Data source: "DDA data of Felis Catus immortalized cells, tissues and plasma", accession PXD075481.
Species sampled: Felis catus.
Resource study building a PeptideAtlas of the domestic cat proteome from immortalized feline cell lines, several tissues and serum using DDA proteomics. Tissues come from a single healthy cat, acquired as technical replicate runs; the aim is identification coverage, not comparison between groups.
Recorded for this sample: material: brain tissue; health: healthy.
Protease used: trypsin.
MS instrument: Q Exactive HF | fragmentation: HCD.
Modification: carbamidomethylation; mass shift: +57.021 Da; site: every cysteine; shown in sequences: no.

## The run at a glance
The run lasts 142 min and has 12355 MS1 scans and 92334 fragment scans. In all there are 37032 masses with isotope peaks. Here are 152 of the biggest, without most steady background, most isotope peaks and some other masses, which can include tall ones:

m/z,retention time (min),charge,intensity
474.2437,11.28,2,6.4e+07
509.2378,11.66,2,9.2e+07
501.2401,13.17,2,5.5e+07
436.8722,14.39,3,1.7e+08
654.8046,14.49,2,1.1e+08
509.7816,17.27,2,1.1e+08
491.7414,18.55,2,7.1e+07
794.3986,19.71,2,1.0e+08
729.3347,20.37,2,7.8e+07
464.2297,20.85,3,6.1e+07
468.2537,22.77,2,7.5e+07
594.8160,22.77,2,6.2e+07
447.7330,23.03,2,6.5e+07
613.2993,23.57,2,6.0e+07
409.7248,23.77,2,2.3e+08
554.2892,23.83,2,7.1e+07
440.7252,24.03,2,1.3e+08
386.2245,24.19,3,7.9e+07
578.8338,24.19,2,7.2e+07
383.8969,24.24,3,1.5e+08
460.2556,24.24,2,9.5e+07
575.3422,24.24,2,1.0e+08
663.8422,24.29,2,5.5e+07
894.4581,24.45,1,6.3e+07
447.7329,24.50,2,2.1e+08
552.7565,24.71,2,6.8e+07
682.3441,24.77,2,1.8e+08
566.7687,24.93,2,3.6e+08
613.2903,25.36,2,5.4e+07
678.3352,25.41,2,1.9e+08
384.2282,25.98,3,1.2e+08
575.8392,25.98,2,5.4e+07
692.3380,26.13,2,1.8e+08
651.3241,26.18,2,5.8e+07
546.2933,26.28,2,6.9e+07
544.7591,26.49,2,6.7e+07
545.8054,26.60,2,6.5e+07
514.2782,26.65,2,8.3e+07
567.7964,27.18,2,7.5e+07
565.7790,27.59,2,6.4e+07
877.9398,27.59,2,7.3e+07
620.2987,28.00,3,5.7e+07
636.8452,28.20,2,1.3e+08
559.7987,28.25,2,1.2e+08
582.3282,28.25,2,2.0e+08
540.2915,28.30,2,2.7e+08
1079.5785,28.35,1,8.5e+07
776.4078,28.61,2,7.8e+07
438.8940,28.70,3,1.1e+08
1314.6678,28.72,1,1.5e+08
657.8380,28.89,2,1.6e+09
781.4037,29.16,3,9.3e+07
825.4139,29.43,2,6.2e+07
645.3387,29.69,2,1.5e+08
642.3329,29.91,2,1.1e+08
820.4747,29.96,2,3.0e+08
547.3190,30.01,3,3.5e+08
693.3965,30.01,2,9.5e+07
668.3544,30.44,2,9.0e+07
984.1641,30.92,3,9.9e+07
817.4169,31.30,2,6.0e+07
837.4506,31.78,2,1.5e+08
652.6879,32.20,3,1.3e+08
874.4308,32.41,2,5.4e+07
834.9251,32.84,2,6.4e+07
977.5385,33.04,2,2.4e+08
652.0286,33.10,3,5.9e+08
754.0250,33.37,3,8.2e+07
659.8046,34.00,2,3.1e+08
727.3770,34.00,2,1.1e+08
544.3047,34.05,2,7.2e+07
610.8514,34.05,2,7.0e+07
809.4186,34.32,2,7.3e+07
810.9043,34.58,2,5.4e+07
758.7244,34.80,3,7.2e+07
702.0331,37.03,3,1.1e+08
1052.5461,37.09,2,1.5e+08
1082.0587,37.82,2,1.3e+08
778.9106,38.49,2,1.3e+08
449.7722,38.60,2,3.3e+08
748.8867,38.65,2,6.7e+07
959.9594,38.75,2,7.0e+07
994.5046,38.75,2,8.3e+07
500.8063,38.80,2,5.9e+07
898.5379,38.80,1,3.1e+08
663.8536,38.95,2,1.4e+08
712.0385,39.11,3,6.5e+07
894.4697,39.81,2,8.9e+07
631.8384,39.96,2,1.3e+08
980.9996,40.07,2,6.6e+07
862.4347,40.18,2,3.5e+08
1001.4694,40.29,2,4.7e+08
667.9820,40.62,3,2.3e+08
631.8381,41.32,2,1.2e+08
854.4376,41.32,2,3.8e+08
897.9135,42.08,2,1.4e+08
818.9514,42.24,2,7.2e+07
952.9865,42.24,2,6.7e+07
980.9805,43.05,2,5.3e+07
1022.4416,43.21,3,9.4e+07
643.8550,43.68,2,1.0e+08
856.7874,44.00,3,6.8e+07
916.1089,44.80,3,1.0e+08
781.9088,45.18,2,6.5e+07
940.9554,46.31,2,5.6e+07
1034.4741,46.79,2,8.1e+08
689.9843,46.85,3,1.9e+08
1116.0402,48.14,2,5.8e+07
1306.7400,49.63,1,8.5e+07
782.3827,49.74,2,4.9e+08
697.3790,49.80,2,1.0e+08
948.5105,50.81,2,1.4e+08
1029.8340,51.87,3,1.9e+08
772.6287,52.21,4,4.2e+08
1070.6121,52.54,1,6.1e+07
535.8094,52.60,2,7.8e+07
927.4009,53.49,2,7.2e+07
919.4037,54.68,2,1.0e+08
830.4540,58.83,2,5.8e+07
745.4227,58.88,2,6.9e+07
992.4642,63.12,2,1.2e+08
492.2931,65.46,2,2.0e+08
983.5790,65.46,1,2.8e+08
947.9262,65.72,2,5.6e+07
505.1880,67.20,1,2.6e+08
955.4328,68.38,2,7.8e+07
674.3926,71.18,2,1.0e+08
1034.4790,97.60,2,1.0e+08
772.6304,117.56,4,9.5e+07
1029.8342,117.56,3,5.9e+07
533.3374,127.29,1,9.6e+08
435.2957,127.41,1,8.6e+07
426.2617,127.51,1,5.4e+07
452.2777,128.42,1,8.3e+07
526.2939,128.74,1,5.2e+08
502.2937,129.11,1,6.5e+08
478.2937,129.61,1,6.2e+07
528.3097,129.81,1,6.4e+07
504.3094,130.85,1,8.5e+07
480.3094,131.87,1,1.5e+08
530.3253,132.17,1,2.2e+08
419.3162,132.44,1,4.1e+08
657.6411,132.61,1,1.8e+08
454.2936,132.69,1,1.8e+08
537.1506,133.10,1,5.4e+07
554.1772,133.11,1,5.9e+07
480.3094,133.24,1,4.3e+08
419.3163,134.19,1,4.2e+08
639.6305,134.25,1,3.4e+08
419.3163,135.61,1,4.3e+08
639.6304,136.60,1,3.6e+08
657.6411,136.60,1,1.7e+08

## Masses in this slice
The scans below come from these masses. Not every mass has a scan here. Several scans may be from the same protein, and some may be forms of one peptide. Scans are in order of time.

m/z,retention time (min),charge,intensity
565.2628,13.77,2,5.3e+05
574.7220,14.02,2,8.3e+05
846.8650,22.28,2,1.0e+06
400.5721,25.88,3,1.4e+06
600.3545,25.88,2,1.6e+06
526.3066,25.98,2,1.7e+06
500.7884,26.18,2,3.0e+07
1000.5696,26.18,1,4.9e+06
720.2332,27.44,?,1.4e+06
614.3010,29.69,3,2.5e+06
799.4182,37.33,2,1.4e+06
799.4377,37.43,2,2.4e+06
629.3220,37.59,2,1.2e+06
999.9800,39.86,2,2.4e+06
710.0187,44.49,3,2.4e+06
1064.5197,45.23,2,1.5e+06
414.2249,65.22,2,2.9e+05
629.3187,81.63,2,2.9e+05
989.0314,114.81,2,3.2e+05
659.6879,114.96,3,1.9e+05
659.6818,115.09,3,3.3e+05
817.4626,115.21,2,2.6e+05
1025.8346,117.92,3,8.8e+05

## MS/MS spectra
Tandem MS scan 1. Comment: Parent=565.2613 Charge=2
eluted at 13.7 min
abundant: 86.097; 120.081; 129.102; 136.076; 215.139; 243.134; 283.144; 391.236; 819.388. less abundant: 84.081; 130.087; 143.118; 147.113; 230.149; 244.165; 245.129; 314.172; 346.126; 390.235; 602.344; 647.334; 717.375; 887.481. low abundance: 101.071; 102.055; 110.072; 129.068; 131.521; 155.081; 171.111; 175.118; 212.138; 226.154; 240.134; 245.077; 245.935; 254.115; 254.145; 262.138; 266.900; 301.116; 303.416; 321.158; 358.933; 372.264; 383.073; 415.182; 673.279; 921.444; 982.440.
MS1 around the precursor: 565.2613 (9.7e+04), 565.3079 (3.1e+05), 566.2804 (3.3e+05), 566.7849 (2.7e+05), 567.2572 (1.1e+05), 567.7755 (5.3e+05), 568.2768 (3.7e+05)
Assigned peaks:
mz,ion
84.081,imm. K-NH3
101.071,imm. Q
102.055,imm. E
120.081,imm. F
129.102,y1-H2O+
130.087,y1-NH3+
136.076,imm. Y
147.113,y1+
262.138,y2+
283.144,a2+
301.116,internal-GDQ
390.235,y3+
647.334,y5+
819.388,y7+
982.440,y8+
Putative IDs:
  FYGDQEKDK (confidence 90%)

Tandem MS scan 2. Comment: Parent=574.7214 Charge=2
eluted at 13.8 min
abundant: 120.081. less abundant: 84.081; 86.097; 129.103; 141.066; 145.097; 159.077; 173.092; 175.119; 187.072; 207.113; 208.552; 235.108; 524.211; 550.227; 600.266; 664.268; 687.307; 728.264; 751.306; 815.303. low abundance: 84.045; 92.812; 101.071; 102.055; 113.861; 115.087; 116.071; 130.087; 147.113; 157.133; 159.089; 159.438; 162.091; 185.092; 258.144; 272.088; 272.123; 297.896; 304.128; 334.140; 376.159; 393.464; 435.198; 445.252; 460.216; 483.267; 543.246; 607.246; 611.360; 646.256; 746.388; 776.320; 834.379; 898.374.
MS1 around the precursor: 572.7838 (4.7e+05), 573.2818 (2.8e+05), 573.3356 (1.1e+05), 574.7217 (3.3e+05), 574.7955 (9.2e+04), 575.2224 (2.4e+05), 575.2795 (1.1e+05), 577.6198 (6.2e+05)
Assigned peaks:
mz,ion
120.081,imm. F
159.077,a2+
175.119,y1+
187.072,b2+
207.113,internal-FS-CO
235.108,internal-FS
334.140,b3+
460.216,y4-CH4SO+
524.211,y4+
607.246,y5-CH4SO+
664.268,y6-CH4SO+
728.264,y6+
751.306,y7-CH4SO+
815.303,y7+
898.374,y8-CH4SO+
Putative IDs:
  ADFSGM(ox)SM(ox)DR (confidence 99%)

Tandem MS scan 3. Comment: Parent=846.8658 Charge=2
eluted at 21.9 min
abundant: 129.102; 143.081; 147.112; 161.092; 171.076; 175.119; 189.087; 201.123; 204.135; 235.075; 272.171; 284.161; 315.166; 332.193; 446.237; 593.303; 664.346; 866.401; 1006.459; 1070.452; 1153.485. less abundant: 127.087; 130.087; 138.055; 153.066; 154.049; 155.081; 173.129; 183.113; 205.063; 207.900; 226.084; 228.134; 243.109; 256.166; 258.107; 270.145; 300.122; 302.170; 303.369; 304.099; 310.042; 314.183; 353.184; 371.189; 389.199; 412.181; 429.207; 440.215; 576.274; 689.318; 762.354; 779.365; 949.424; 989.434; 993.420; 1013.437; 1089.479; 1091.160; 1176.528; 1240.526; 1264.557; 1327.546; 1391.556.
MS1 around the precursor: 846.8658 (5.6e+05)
Assigned peaks:
mz,ion
129.102,y1-H2O+
130.087,y1-NH3+
147.112,y1+
161.092,a2+
171.076,b2-H2O+
173.129,internal-LS-CO
183.113,internal-LS-H2O
189.087,b2+
201.123,internal-LS
204.135,y2+
205.063,internal-M(ox)G
235.075,internal-SM(ox)
243.109,internal-NQ
284.161,b3-H2O+
302.170,b3+
314.183,y3-H2O+
315.166,y3-NH3+
332.193,y3+
371.189,b4-H2O+
389.199,b4+
429.207,y4-NH3+
446.237,y4+
576.274,y5-NH3+
593.303,y5+
664.346,y6+
779.365,y7+
866.401,y8+
1006.459,y10-CH4SO+
1013.437,y9+
1070.452,y10+
1240.526,y12-CH4SO+
1391.556,y13+
Putative IDs:
  STLSSM(ox)GM(ox)SDAFNQGK (confidence 99%)

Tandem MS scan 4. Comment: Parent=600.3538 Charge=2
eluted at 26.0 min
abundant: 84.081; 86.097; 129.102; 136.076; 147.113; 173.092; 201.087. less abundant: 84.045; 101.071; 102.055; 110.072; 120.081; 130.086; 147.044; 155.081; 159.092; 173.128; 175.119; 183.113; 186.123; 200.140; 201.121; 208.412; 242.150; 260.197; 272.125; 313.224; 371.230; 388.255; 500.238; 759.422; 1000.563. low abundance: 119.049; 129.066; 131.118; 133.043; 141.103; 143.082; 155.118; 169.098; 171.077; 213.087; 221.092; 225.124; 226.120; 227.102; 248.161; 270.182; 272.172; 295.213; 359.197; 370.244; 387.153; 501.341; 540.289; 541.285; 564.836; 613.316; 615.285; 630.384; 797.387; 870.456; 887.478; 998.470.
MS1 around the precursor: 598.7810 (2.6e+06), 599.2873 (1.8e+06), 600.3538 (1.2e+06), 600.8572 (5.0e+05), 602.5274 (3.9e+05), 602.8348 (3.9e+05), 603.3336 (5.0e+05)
Assigned peaks:
mz,ion
84.045,imm. E-H2O
84.081,imm. K-NH3
86.097,imm. L/I
101.071,imm. Q
102.055,imm. E
129.102,y1-H2O+
130.086,y1-NH3+
147.113,y1+
183.113,b2-NH3+
200.140,b2+
260.197,y2+
295.213,b3-H2O+
313.224,b3+
370.244,y3-H2O+
371.230,y3-NH3+
387.153,internal-QEE
388.255,y3+
500.238,internal-LQEE
501.341,y4+
564.836,y9++
630.384,y5+
759.422,y6+
870.456,y7-NH3+
887.478,y7+
1000.563,y8+
Putative IDs:
  AKLQEEIQLK (confidence 99%)

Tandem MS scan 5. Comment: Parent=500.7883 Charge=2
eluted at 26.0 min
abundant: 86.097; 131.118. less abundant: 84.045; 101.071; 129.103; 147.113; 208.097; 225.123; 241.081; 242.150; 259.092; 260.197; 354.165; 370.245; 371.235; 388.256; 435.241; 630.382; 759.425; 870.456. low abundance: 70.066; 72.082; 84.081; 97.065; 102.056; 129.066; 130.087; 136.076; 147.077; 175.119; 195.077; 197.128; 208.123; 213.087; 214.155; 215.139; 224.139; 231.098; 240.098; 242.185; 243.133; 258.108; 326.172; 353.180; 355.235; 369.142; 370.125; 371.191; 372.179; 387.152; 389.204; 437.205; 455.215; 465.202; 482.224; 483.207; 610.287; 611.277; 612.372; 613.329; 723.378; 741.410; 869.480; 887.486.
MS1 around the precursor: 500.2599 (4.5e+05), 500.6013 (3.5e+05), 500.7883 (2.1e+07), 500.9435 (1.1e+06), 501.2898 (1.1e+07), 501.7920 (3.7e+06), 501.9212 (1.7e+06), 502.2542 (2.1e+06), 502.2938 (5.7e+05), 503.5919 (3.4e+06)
Compared with scan 4, this peptide measures about 199.13 Da lighter. Recurring here: scan 4's y1+, y2+, y3+, y5+, y6+ and y7+.
Assigned peaks:
mz,ion
84.045,imm. E-H2O
84.081,imm. K-NH3
86.097,imm. L/I
101.071,imm. Q
102.056,imm. E
129.103,y1-H2O+
130.087,y1-NH3+
147.113,y1+
214.155,a2+
215.139,internal-EI-CO
224.139,b2-H2O+
225.123,b2-NH3+
231.098,internal-EE-CO
240.098,internal-QE-H2O
241.081,internal-EE-H2O
242.150,b2+
242.185,y2-H2O+
243.133,internal-EI
258.108,internal-QE
259.092,internal-EE
260.197,y2+
353.180,b3-H2O+
354.165,b3-NH3+
355.235,internal-IQL
369.142,internal-QEE-H2O
370.245,y3-H2O+
371.191,b3+
372.179,internal-EEI
387.152,internal-QEE
388.256,y3+
435.241,y7-H2O++
482.224,b4-H2O+
483.207,b4-NH3+
612.372,y5-H2O+
630.382,y5+
741.410,y6-H2O+
759.425,y6+
869.480,y7-H2O+
870.456,y7-NH3+
887.486,y7+
Putative IDs:
  LQEEIQLK (confidence 99%)

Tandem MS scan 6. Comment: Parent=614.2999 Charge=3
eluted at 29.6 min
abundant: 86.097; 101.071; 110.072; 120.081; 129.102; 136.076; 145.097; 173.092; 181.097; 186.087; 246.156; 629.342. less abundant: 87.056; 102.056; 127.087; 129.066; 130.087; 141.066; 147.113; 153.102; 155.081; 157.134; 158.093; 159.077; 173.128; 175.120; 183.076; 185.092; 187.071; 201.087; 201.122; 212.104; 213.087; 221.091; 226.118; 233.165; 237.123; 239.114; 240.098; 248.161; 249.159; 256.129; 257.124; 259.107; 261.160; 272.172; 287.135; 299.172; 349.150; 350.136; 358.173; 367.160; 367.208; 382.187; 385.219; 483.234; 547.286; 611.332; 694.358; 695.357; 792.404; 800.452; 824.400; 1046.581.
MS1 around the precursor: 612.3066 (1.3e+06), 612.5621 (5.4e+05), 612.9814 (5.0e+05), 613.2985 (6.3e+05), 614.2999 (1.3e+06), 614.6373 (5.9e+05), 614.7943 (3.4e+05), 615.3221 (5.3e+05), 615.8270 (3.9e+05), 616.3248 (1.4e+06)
Assigned peaks:
mz,ion
86.097,imm. L/I
87.056,imm. N
101.071,imm. Q
102.056,imm. E
110.072,imm. H
120.081,imm. F
129.102,y1-H2O+
130.087,y1-NH3+
136.076,imm. Y
145.097,a2+
147.113,y1+
155.081,b2-H2O+
158.093,internal-AN-CO
159.077,internal-GE-CO
173.092,b2+
186.087,internal-AN
187.071,internal-GE
221.091,internal-YG
239.114,internal-HT
248.161,y2+
257.124,internal-ANA
287.135,b3+
299.172,internal-NAI
350.136,internal-YGE
358.173,b4+
367.208,y3-H2O+
382.187,internal-PFH
385.219,y3+
483.234,internal-PFHT
611.332,y5-H2O+
629.342,y5+
792.404,y6+
Putative IDs:
  TANAIYGEQTYPFHTK (confidence 99%)

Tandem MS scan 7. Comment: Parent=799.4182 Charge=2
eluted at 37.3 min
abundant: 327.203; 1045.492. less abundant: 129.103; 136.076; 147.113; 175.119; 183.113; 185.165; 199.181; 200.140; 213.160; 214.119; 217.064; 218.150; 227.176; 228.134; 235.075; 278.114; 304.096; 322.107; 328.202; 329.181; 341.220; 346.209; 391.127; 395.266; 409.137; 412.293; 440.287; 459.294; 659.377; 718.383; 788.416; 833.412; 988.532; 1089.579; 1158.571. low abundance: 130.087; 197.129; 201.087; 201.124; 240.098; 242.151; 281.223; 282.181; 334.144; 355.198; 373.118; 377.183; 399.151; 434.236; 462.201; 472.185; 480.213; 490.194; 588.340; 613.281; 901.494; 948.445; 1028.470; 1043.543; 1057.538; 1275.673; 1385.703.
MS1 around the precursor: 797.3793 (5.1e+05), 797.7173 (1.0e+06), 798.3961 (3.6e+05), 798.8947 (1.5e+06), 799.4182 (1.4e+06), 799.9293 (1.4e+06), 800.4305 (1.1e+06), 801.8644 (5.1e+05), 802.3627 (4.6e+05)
Assigned peaks:
mz,ion
175.119,y1+
185.165,a2+
199.181,internal-LL-CO
200.140,internal-NL-CO
213.160,b2+
214.119,internal-VN
227.176,internal-LL
228.134,internal-NL
327.203,b3+
341.220,internal-NLL
399.151,internal-PDDA
412.293,a4+
434.236,y4+
440.287,b4+
718.383,y7+
833.412,y8+
948.445,y9+
1028.470,y10-NH3+
1045.492,y10+
1158.571,y11+
1385.703,y13+
Putative IDs:
  IVNLLPDDAVNSATR (confidence 90%)
Further peaks fit a co-eluting peptide: SSM(ox)SVTSLEAELQAK/2 at m/z 798.90, with y1+ 147.113, y2+ 218.150, b3+ 322.107, y3+ 346.209, b4+ 409.137, y4+ 459.294, y5+ 588.340, y6+ 659.377, y7+ 788.416, y8+ 901.494, y9+ 988.532, y10+ 1089.579, y12+ 1275.673

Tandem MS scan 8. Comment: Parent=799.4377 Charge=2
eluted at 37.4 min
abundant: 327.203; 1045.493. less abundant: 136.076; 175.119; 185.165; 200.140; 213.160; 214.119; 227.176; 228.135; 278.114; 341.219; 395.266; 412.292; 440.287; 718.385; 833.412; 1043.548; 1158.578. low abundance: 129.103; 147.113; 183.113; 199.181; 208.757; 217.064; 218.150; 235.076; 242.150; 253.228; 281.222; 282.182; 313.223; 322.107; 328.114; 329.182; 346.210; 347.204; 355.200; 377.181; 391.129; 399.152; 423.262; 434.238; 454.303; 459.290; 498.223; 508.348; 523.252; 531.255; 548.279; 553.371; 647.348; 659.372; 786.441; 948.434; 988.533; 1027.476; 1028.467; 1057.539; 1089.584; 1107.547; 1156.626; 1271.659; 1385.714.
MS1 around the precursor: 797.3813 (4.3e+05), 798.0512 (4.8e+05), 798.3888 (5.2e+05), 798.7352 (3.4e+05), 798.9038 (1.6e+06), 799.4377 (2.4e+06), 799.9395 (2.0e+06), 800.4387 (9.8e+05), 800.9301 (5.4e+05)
The same precursor as scan 7 and at about the same time. Recurring here: scan 7's y1+, y4+, y7+, y8+, y9+, y10+, y11+ and y13+.
Assigned peaks:
mz,ion
175.119,y1+
185.165,a2+
199.181,internal-LL-CO
200.140,internal-NL-CO
213.160,b2+
214.119,internal-VN
227.176,internal-LL
228.135,internal-NL
327.203,b3+
328.114,internal-PDD
341.219,internal-NLL
347.204,y3+
399.152,internal-PDDA
412.292,a4+
423.262,b4-NH3+
434.238,y4+
440.287,b4+
498.223,internal-PDDAV
523.252,y10++
531.255,y5-NH3+
548.279,y5+
553.371,b5+
647.348,y6+
718.385,y7+
833.412,y8+
948.434,y9+
1027.476,y10-H2O+
1028.467,y10-NH3+
1045.493,y10+
1158.578,y11+
1271.659,y12+
1385.714,y13+
Putative IDs:
  IVNLLPDDAVNSATR (confidence 99%)
Further peaks fit a co-eluting peptide: SSM(ox)SVTSLEAELQAK/2 at m/z 798.90, with y1+ 147.113, y2+ 218.150, b3+ 322.107, y3+ 346.210, y4+ 459.290, y6+ 659.372, y9+ 988.533, y10+ 1089.584

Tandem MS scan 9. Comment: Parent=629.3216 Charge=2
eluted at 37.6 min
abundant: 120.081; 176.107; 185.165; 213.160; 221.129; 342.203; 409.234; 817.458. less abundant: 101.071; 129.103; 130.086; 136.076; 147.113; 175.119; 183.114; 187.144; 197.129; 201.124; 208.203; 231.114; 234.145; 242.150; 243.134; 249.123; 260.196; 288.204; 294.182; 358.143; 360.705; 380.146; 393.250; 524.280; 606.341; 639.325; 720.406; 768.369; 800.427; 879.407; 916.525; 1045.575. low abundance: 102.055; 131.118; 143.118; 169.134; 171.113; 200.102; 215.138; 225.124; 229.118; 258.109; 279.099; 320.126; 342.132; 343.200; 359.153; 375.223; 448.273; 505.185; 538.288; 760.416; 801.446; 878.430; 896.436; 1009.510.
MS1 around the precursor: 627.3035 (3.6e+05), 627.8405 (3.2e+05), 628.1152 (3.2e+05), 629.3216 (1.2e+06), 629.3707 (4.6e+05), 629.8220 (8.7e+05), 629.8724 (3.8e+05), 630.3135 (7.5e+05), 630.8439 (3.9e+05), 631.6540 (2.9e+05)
Assigned peaks:
mz,ion
101.071,imm. Q
102.055,imm. E
120.081,imm. F
129.103,y1-H2O+
130.086,y1-NH3+
136.076,imm. Y
147.113,y1+
221.129,a2+
231.114,b2-H2O+
249.123,b2+
260.196,y2+
343.200,internal-TLQ
359.153,internal-QET
375.223,y3+
380.146,internal-TYD
538.288,y4+
639.325,y5+
768.369,y6+
878.430,y7-H2O+
879.407,y7-NH3+
896.436,y7+
1009.510,y8+
Putative IDs:
  FTLQETYDLK (confidence 99%)

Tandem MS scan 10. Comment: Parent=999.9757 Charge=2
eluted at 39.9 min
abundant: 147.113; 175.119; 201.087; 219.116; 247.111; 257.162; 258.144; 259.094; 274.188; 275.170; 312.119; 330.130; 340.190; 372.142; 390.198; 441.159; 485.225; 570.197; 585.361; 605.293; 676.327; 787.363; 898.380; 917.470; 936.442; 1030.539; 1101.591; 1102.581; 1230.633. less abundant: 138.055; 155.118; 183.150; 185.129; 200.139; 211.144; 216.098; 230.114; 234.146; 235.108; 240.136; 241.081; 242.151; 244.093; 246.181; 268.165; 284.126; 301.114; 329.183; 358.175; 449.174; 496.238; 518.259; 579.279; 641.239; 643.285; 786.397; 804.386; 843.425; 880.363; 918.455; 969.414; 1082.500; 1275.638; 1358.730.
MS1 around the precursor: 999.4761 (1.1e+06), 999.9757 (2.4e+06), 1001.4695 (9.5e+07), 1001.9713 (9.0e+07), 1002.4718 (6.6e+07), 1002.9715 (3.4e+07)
Assigned peaks:
mz,ion
147.113,y1+
185.129,internal-AL
200.139,internal-AK
201.087,internal-EA
216.098,internal-SQ
241.081,b2+
242.151,internal-LQ
244.093,internal-QD
257.162,y2-H2O+
258.144,y2-NH3+
259.094,internal-EE
275.170,y2+
284.126,a3+
312.119,b3+
329.183,internal-EAK
330.130,internal-EAE
390.198,y3+
441.159,b4+
518.259,y4+
605.293,y5+
641.239,b6+
676.327,y6+
787.363,y7-NH3+
804.386,y7+
880.363,b8-H2O+
898.380,b8+
917.470,y8+
969.414,b9+
1082.500,b10+
1101.591,y10+
1230.633,y11+
1358.730,y12+
Putative IDs:
  (pyro)-QEAEEAKEALLQASQDQK (confidence 99%)

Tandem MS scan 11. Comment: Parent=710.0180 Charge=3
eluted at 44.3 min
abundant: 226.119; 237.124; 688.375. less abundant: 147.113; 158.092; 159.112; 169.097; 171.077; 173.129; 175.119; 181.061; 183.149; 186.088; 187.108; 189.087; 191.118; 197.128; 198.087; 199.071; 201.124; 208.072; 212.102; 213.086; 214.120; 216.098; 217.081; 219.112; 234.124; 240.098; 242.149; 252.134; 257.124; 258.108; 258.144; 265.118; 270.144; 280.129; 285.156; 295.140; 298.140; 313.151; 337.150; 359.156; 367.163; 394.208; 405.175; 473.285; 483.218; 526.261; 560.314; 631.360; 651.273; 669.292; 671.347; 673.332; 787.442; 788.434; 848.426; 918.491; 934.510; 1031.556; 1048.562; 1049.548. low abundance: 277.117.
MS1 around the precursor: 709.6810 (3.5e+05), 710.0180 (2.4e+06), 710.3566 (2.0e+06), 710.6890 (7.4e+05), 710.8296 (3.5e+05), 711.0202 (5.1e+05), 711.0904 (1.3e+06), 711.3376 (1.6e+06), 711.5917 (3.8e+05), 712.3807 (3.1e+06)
Assigned peaks:
mz,ion
158.092,y1-NH3+
159.112,internal-SV-CO
169.097,internal-SV-H2O
175.119,y1+
186.088,internal-GQ
187.108,internal-SV
198.087,internal-QS-H2O
214.120,internal-VN
216.098,internal-QS
226.119,internal-PQ
237.124,a2+
240.098,internal-GAE-H2O
242.149,internal-QI
258.108,internal-GAE
265.118,b2+
280.129,internal-AEP-H2O
295.140,internal-PQS-H2O
298.140,internal-AEP
313.151,internal-PQS
405.175,internal-FGAE
473.285,y4+
526.261,internal-PQSVN
560.314,y5+
631.360,y6+
651.273,b6-H2O+
669.292,b6+
671.347,y7-NH3+
673.332,internal-PQSVNF
688.375,y7+
787.442,y8+
934.510,y9+
1048.562,y10+
Putative IDs:
  TYFGAEPQSVNFVGASGQIR (confidence 99%)

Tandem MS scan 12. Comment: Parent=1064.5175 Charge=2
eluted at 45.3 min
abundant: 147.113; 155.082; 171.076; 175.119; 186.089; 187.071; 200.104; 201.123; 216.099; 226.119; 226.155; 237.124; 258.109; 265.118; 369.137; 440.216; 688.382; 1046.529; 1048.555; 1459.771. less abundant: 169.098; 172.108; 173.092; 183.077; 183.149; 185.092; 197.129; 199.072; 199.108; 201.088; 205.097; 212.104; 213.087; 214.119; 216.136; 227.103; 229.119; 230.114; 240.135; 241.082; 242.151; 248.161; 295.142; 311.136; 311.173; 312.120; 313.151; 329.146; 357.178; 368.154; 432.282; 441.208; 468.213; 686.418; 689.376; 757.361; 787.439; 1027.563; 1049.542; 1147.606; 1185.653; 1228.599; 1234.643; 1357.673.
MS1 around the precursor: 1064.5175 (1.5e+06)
The same neutral mass as scan 11, in a different charge state. Recurring here: that scan's b2+, y1+, y7+, y8+ and y10+.
Assigned peaks:
mz,ion
175.119,y1+
216.099,internal-GAS
237.124,a2+
258.109,internal-GAE
265.118,b2+
295.142,internal-PQS-H2O
313.151,internal-PQS
688.382,y7+
787.439,y8+
1048.555,y10+
1147.606,y11+
1234.643,y12+
1459.771,y14+
Putative IDs:
  TYFGAEPQSVNFVGASGQIR (confidence 90%)

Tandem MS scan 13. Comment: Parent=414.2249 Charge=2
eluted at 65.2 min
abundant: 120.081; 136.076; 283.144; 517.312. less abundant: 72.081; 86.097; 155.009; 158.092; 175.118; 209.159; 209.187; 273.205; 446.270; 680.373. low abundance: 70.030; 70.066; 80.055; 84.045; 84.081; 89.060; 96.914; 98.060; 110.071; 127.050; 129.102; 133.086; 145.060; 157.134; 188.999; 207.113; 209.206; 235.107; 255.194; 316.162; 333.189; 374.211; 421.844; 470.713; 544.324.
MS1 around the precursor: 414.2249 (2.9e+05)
Assigned peaks:
mz,ion
86.097,imm. L/I
120.081,imm. F
136.076,imm. Y
158.092,y1-NH3+
175.118,y1+
207.113,internal-YA-CO
235.107,internal-YA
283.144,a2+
316.162,y3-NH3+
333.189,y3+
446.270,y4+
517.312,y5+
680.373,y6+
Putative IDs:
  FYAISAR (confidence 50%)
  FYALSAR (confidence 50%)
Mass alone cannot separate the I and L versions.

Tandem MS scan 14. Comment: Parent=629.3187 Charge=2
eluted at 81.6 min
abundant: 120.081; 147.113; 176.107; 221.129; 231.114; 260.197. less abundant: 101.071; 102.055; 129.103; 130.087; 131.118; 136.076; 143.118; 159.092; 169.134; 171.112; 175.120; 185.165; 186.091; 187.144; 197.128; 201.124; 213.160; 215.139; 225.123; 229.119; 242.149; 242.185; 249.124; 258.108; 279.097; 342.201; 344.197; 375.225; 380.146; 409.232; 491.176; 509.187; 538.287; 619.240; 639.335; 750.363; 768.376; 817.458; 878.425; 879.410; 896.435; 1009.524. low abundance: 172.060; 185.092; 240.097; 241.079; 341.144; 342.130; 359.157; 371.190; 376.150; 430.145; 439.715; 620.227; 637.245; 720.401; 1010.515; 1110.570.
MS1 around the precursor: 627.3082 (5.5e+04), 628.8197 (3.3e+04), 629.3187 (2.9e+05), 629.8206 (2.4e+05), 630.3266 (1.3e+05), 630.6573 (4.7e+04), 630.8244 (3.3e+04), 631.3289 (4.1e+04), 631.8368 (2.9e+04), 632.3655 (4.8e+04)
Same precursor as scan 9, but 44 min later. Recurring here: that scan's y1+, y2+, y3+, y4+, y5+, y6+, y7+ and y8+.
Assigned peaks:
mz,ion
101.071,imm. Q
102.055,imm. E
120.081,imm. F
129.103,y1-H2O+
130.087,y1-NH3+
136.076,imm. Y
147.113,y1+
187.144,internal-TL-CO
197.128,internal-TL-H2O
201.124,internal-DL-CO
215.139,internal-TL
221.129,a2+
229.119,internal-DL
231.114,b2-H2O+
240.097,internal-QE-H2O
242.149,internal-LQ
242.185,y2-H2O+
249.124,b2+
258.108,internal-QE
260.197,y2+
279.097,internal-YD
341.144,internal-QET-H2O
344.197,b3-H2O+
359.157,internal-QET
371.190,internal-LQE
375.225,y3+
380.146,internal-TYD
439.715,y7-H2O++
509.187,internal-ETYD
538.287,y4+
639.335,y5+
750.363,y6-H2O+
768.376,y6+
878.425,y7-H2O+
879.410,y7-NH3+
896.435,y7+
1009.524,y8+
1110.570,y9+
Putative IDs:
  FTLQETYDLK (confidence 99%)

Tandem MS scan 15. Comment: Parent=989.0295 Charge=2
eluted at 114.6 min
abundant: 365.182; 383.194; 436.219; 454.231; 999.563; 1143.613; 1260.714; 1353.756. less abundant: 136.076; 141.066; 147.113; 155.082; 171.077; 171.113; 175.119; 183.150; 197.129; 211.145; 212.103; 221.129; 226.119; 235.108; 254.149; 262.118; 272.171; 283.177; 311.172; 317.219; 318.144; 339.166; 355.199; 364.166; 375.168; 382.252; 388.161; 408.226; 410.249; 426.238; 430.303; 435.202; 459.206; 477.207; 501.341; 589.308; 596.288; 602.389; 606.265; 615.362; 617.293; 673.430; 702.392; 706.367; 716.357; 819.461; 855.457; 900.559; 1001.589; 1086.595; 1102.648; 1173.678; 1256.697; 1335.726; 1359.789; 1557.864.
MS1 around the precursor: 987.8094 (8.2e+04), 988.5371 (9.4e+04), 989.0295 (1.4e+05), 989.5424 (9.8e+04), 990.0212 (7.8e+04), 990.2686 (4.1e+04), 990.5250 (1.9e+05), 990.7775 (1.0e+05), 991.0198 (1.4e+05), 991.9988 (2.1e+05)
Assigned peaks:
mz,ion
175.119,y1+
262.118,b3+
272.171,y2+
355.199,internal-PLGS
477.207,b6+
606.265,b7-H2O+
615.362,y5+
702.392,y6+
999.563,y9+
1086.595,y10+
1143.613,y11+
1256.697,y12+
1335.726,y13-H2O+
1353.756,y13+
Putative IDs:
  FGGASGFPLGSPLSSPVFPR (confidence 99%)

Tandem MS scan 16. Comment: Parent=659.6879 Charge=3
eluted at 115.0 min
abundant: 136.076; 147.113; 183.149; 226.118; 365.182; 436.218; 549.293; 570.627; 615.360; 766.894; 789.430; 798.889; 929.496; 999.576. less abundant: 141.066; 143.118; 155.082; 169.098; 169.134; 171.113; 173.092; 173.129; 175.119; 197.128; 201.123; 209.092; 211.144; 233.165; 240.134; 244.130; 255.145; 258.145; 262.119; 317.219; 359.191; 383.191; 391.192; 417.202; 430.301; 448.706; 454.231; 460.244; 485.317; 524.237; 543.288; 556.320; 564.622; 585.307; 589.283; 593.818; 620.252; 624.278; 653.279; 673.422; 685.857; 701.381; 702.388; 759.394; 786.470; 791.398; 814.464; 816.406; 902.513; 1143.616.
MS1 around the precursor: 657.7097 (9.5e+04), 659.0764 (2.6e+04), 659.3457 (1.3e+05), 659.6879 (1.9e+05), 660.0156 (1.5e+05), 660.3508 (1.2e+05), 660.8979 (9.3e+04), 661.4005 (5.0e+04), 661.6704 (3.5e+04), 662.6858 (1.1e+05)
The same neutral mass as scan 15, in a different charge state and at about the same time. Shared peaks include that scan's b3+, y1+, y5+, y6+, y9+ and y11+.
Assigned peaks:
mz,ion
175.119,y1+
255.145,y2-NH3+
262.119,b3+
615.360,y5+
624.278,b7+
702.388,y6+
789.430,y7+
816.406,b9-H2O+
902.513,y8+
999.576,y9+
1143.616,y11+
Putative IDs:
  FGGASGFPLGSPLSSPVFPR (confidence 90%)

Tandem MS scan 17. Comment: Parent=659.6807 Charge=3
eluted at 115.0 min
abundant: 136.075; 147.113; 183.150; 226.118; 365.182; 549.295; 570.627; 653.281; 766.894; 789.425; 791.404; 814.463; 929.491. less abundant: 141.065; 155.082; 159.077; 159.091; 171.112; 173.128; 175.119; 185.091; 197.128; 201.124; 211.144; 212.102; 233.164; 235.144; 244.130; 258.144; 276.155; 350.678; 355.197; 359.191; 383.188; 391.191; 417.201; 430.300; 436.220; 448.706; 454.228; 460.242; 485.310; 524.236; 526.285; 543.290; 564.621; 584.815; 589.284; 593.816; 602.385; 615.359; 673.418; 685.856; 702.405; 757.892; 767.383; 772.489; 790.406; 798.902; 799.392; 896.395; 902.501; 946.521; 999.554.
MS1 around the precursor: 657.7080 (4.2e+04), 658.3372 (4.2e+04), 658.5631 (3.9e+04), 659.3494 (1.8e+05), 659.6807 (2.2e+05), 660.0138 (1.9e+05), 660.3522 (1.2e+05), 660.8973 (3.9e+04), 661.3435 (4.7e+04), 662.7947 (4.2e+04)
Same precursor as scan 16 and at about the same time. The peaks in common include that scan's y1+, y5+, y7+, y8+ and y9+.
Assigned peaks:
mz,ion
175.119,y1+
615.359,y5+
702.405,y6+
789.425,y7+
902.501,y8+
999.554,y9+
Putative IDs:
  FGGASGFPLGSPLSSPVFPR (confidence 90%)

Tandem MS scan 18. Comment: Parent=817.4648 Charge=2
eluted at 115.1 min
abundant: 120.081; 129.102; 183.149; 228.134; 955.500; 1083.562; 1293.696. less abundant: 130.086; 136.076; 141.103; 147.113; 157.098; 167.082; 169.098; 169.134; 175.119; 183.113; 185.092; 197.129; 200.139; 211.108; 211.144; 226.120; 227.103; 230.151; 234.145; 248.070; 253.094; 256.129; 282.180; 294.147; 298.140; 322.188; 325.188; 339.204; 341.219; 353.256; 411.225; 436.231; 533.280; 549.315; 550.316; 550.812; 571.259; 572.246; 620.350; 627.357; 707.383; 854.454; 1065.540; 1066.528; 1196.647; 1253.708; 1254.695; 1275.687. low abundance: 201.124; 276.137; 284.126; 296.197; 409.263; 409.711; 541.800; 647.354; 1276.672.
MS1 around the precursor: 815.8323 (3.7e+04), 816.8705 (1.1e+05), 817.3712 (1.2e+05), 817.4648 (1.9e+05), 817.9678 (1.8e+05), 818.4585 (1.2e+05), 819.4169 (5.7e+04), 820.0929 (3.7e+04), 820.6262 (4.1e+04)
Assigned peaks:
mz,ion
120.081,imm. F
175.119,y1+
183.149,internal-IP-CO
200.139,a2+
211.108,b2-NH3+
211.144,internal-IP
228.134,b2+
322.188,y2+
325.188,internal-NIP
339.204,internal-PIQ
341.219,b3+
436.231,y3+
533.280,y9-H2O++
549.315,y4+
620.350,y5+
647.354,y11++
707.383,y6+
854.454,y7+
955.500,y8+
1065.540,y9-H2O+
1066.528,y9-NH3+
1083.562,y9+
1196.647,y10+
1275.687,y11-H2O+
1276.672,y11-NH3+
1293.696,y11+
Putative IDs:
  INIPIQTFSALNFR (confidence 99%)

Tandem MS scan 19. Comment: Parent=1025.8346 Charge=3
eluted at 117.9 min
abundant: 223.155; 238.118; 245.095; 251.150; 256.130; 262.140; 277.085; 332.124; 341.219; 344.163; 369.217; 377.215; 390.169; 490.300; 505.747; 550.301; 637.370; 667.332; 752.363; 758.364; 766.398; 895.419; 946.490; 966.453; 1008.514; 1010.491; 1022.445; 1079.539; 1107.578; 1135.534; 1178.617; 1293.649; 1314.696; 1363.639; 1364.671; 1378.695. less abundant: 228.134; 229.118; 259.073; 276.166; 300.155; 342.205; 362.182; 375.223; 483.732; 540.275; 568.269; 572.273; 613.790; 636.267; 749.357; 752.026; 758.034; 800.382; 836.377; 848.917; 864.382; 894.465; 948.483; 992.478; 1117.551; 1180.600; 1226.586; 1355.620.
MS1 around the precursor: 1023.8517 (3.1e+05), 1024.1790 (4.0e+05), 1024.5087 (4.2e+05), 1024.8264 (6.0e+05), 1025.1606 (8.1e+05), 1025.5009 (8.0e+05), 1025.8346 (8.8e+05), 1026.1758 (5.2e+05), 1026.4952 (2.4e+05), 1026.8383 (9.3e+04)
Assigned peaks:
mz,ion
276.166,y2+
300.155,internal-GEL
342.205,internal-LLD
377.215,y3+
490.300,y4+
637.370,y5+
766.398,y6+
836.377,b9+
894.465,y7+
992.478,y28+++
1008.514,y8+
1022.445,b11+
1107.578,y9+
1135.534,b12+
1178.617,y10+
1293.649,y11+
1363.639,b14+
1364.671,y12+
Putative IDs:
  VPSSSSYGAGELLDFSLADAVNQEFLTTR isolated at M+1 (confidence 99%)

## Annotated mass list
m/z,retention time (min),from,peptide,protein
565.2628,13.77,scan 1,FYGDQEKDK,CALR
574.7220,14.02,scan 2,ADFSGM(ox)SM(ox)DR,SERPINB10
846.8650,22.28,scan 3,STLSSM(ox)GM(ox)SDAFNQGK,SERPINB10
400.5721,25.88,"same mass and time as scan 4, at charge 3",AKLQEEIQLK,DES
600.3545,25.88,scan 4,AKLQEEIQLK,DES
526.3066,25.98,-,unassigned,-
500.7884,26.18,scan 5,LQEEIQLK,DES
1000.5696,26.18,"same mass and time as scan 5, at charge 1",LQEEIQLK,DES
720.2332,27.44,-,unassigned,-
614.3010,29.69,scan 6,TANAIYGEQTYPFHTK,SERPINB10
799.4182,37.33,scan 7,IVNLLPDDAVNSATR,SERPINB10
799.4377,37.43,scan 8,IVNLLPDDAVNSATR,SERPINB10
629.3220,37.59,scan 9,FTLQETYDLK,SERPINB10
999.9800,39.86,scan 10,(pyro)-QEAEEAKEALLQASQDQK,MSN
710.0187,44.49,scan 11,TYFGAEPQSVNFVGASGQIR,SERPINB10
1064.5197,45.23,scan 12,TYFGAEPQSVNFVGASGQIR,SERPINB10
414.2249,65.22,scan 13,FYAISAR (I or L uncertain),CALR
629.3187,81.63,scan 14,FTLQETYDLK,SERPINB10
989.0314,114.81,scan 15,FGGASGFPLGSPLSSPVFPR,DES
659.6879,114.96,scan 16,FGGASGFPLGSPLSSPVFPR,DES
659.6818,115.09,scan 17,FGGASGFPLGSPLSSPVFPR,DES
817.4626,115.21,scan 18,INIPIQTFSALNFR,DES
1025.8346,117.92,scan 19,VPSSSSYGAGELLDFSLADAVNQEFLTTR isolated at M+1,DES

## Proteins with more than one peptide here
- Scans 1 and 13: 2 peptides of Calreticulin (CALR, A0ABI8ARZ6). These scans cover residues 56-64 and 74-80 of its 417 residues.
- Scans 2, 3, 6, 7, 8, 9, 11, 12 and 14: 6 peptides of Serpin B10 (SERPINB10, A0ABI7X796). These scans cover residues 109-124, 131-150, 165-179 and 293-328 of its 396 residues.
- Scans 4, 5, 15, 16, 17, 18 and 19: 5 peptides of Desmin (DES, A0ABI7XZW9). These scans cover residues 60-79, 121-149, 236-245 and 460-473 of its 514 residues.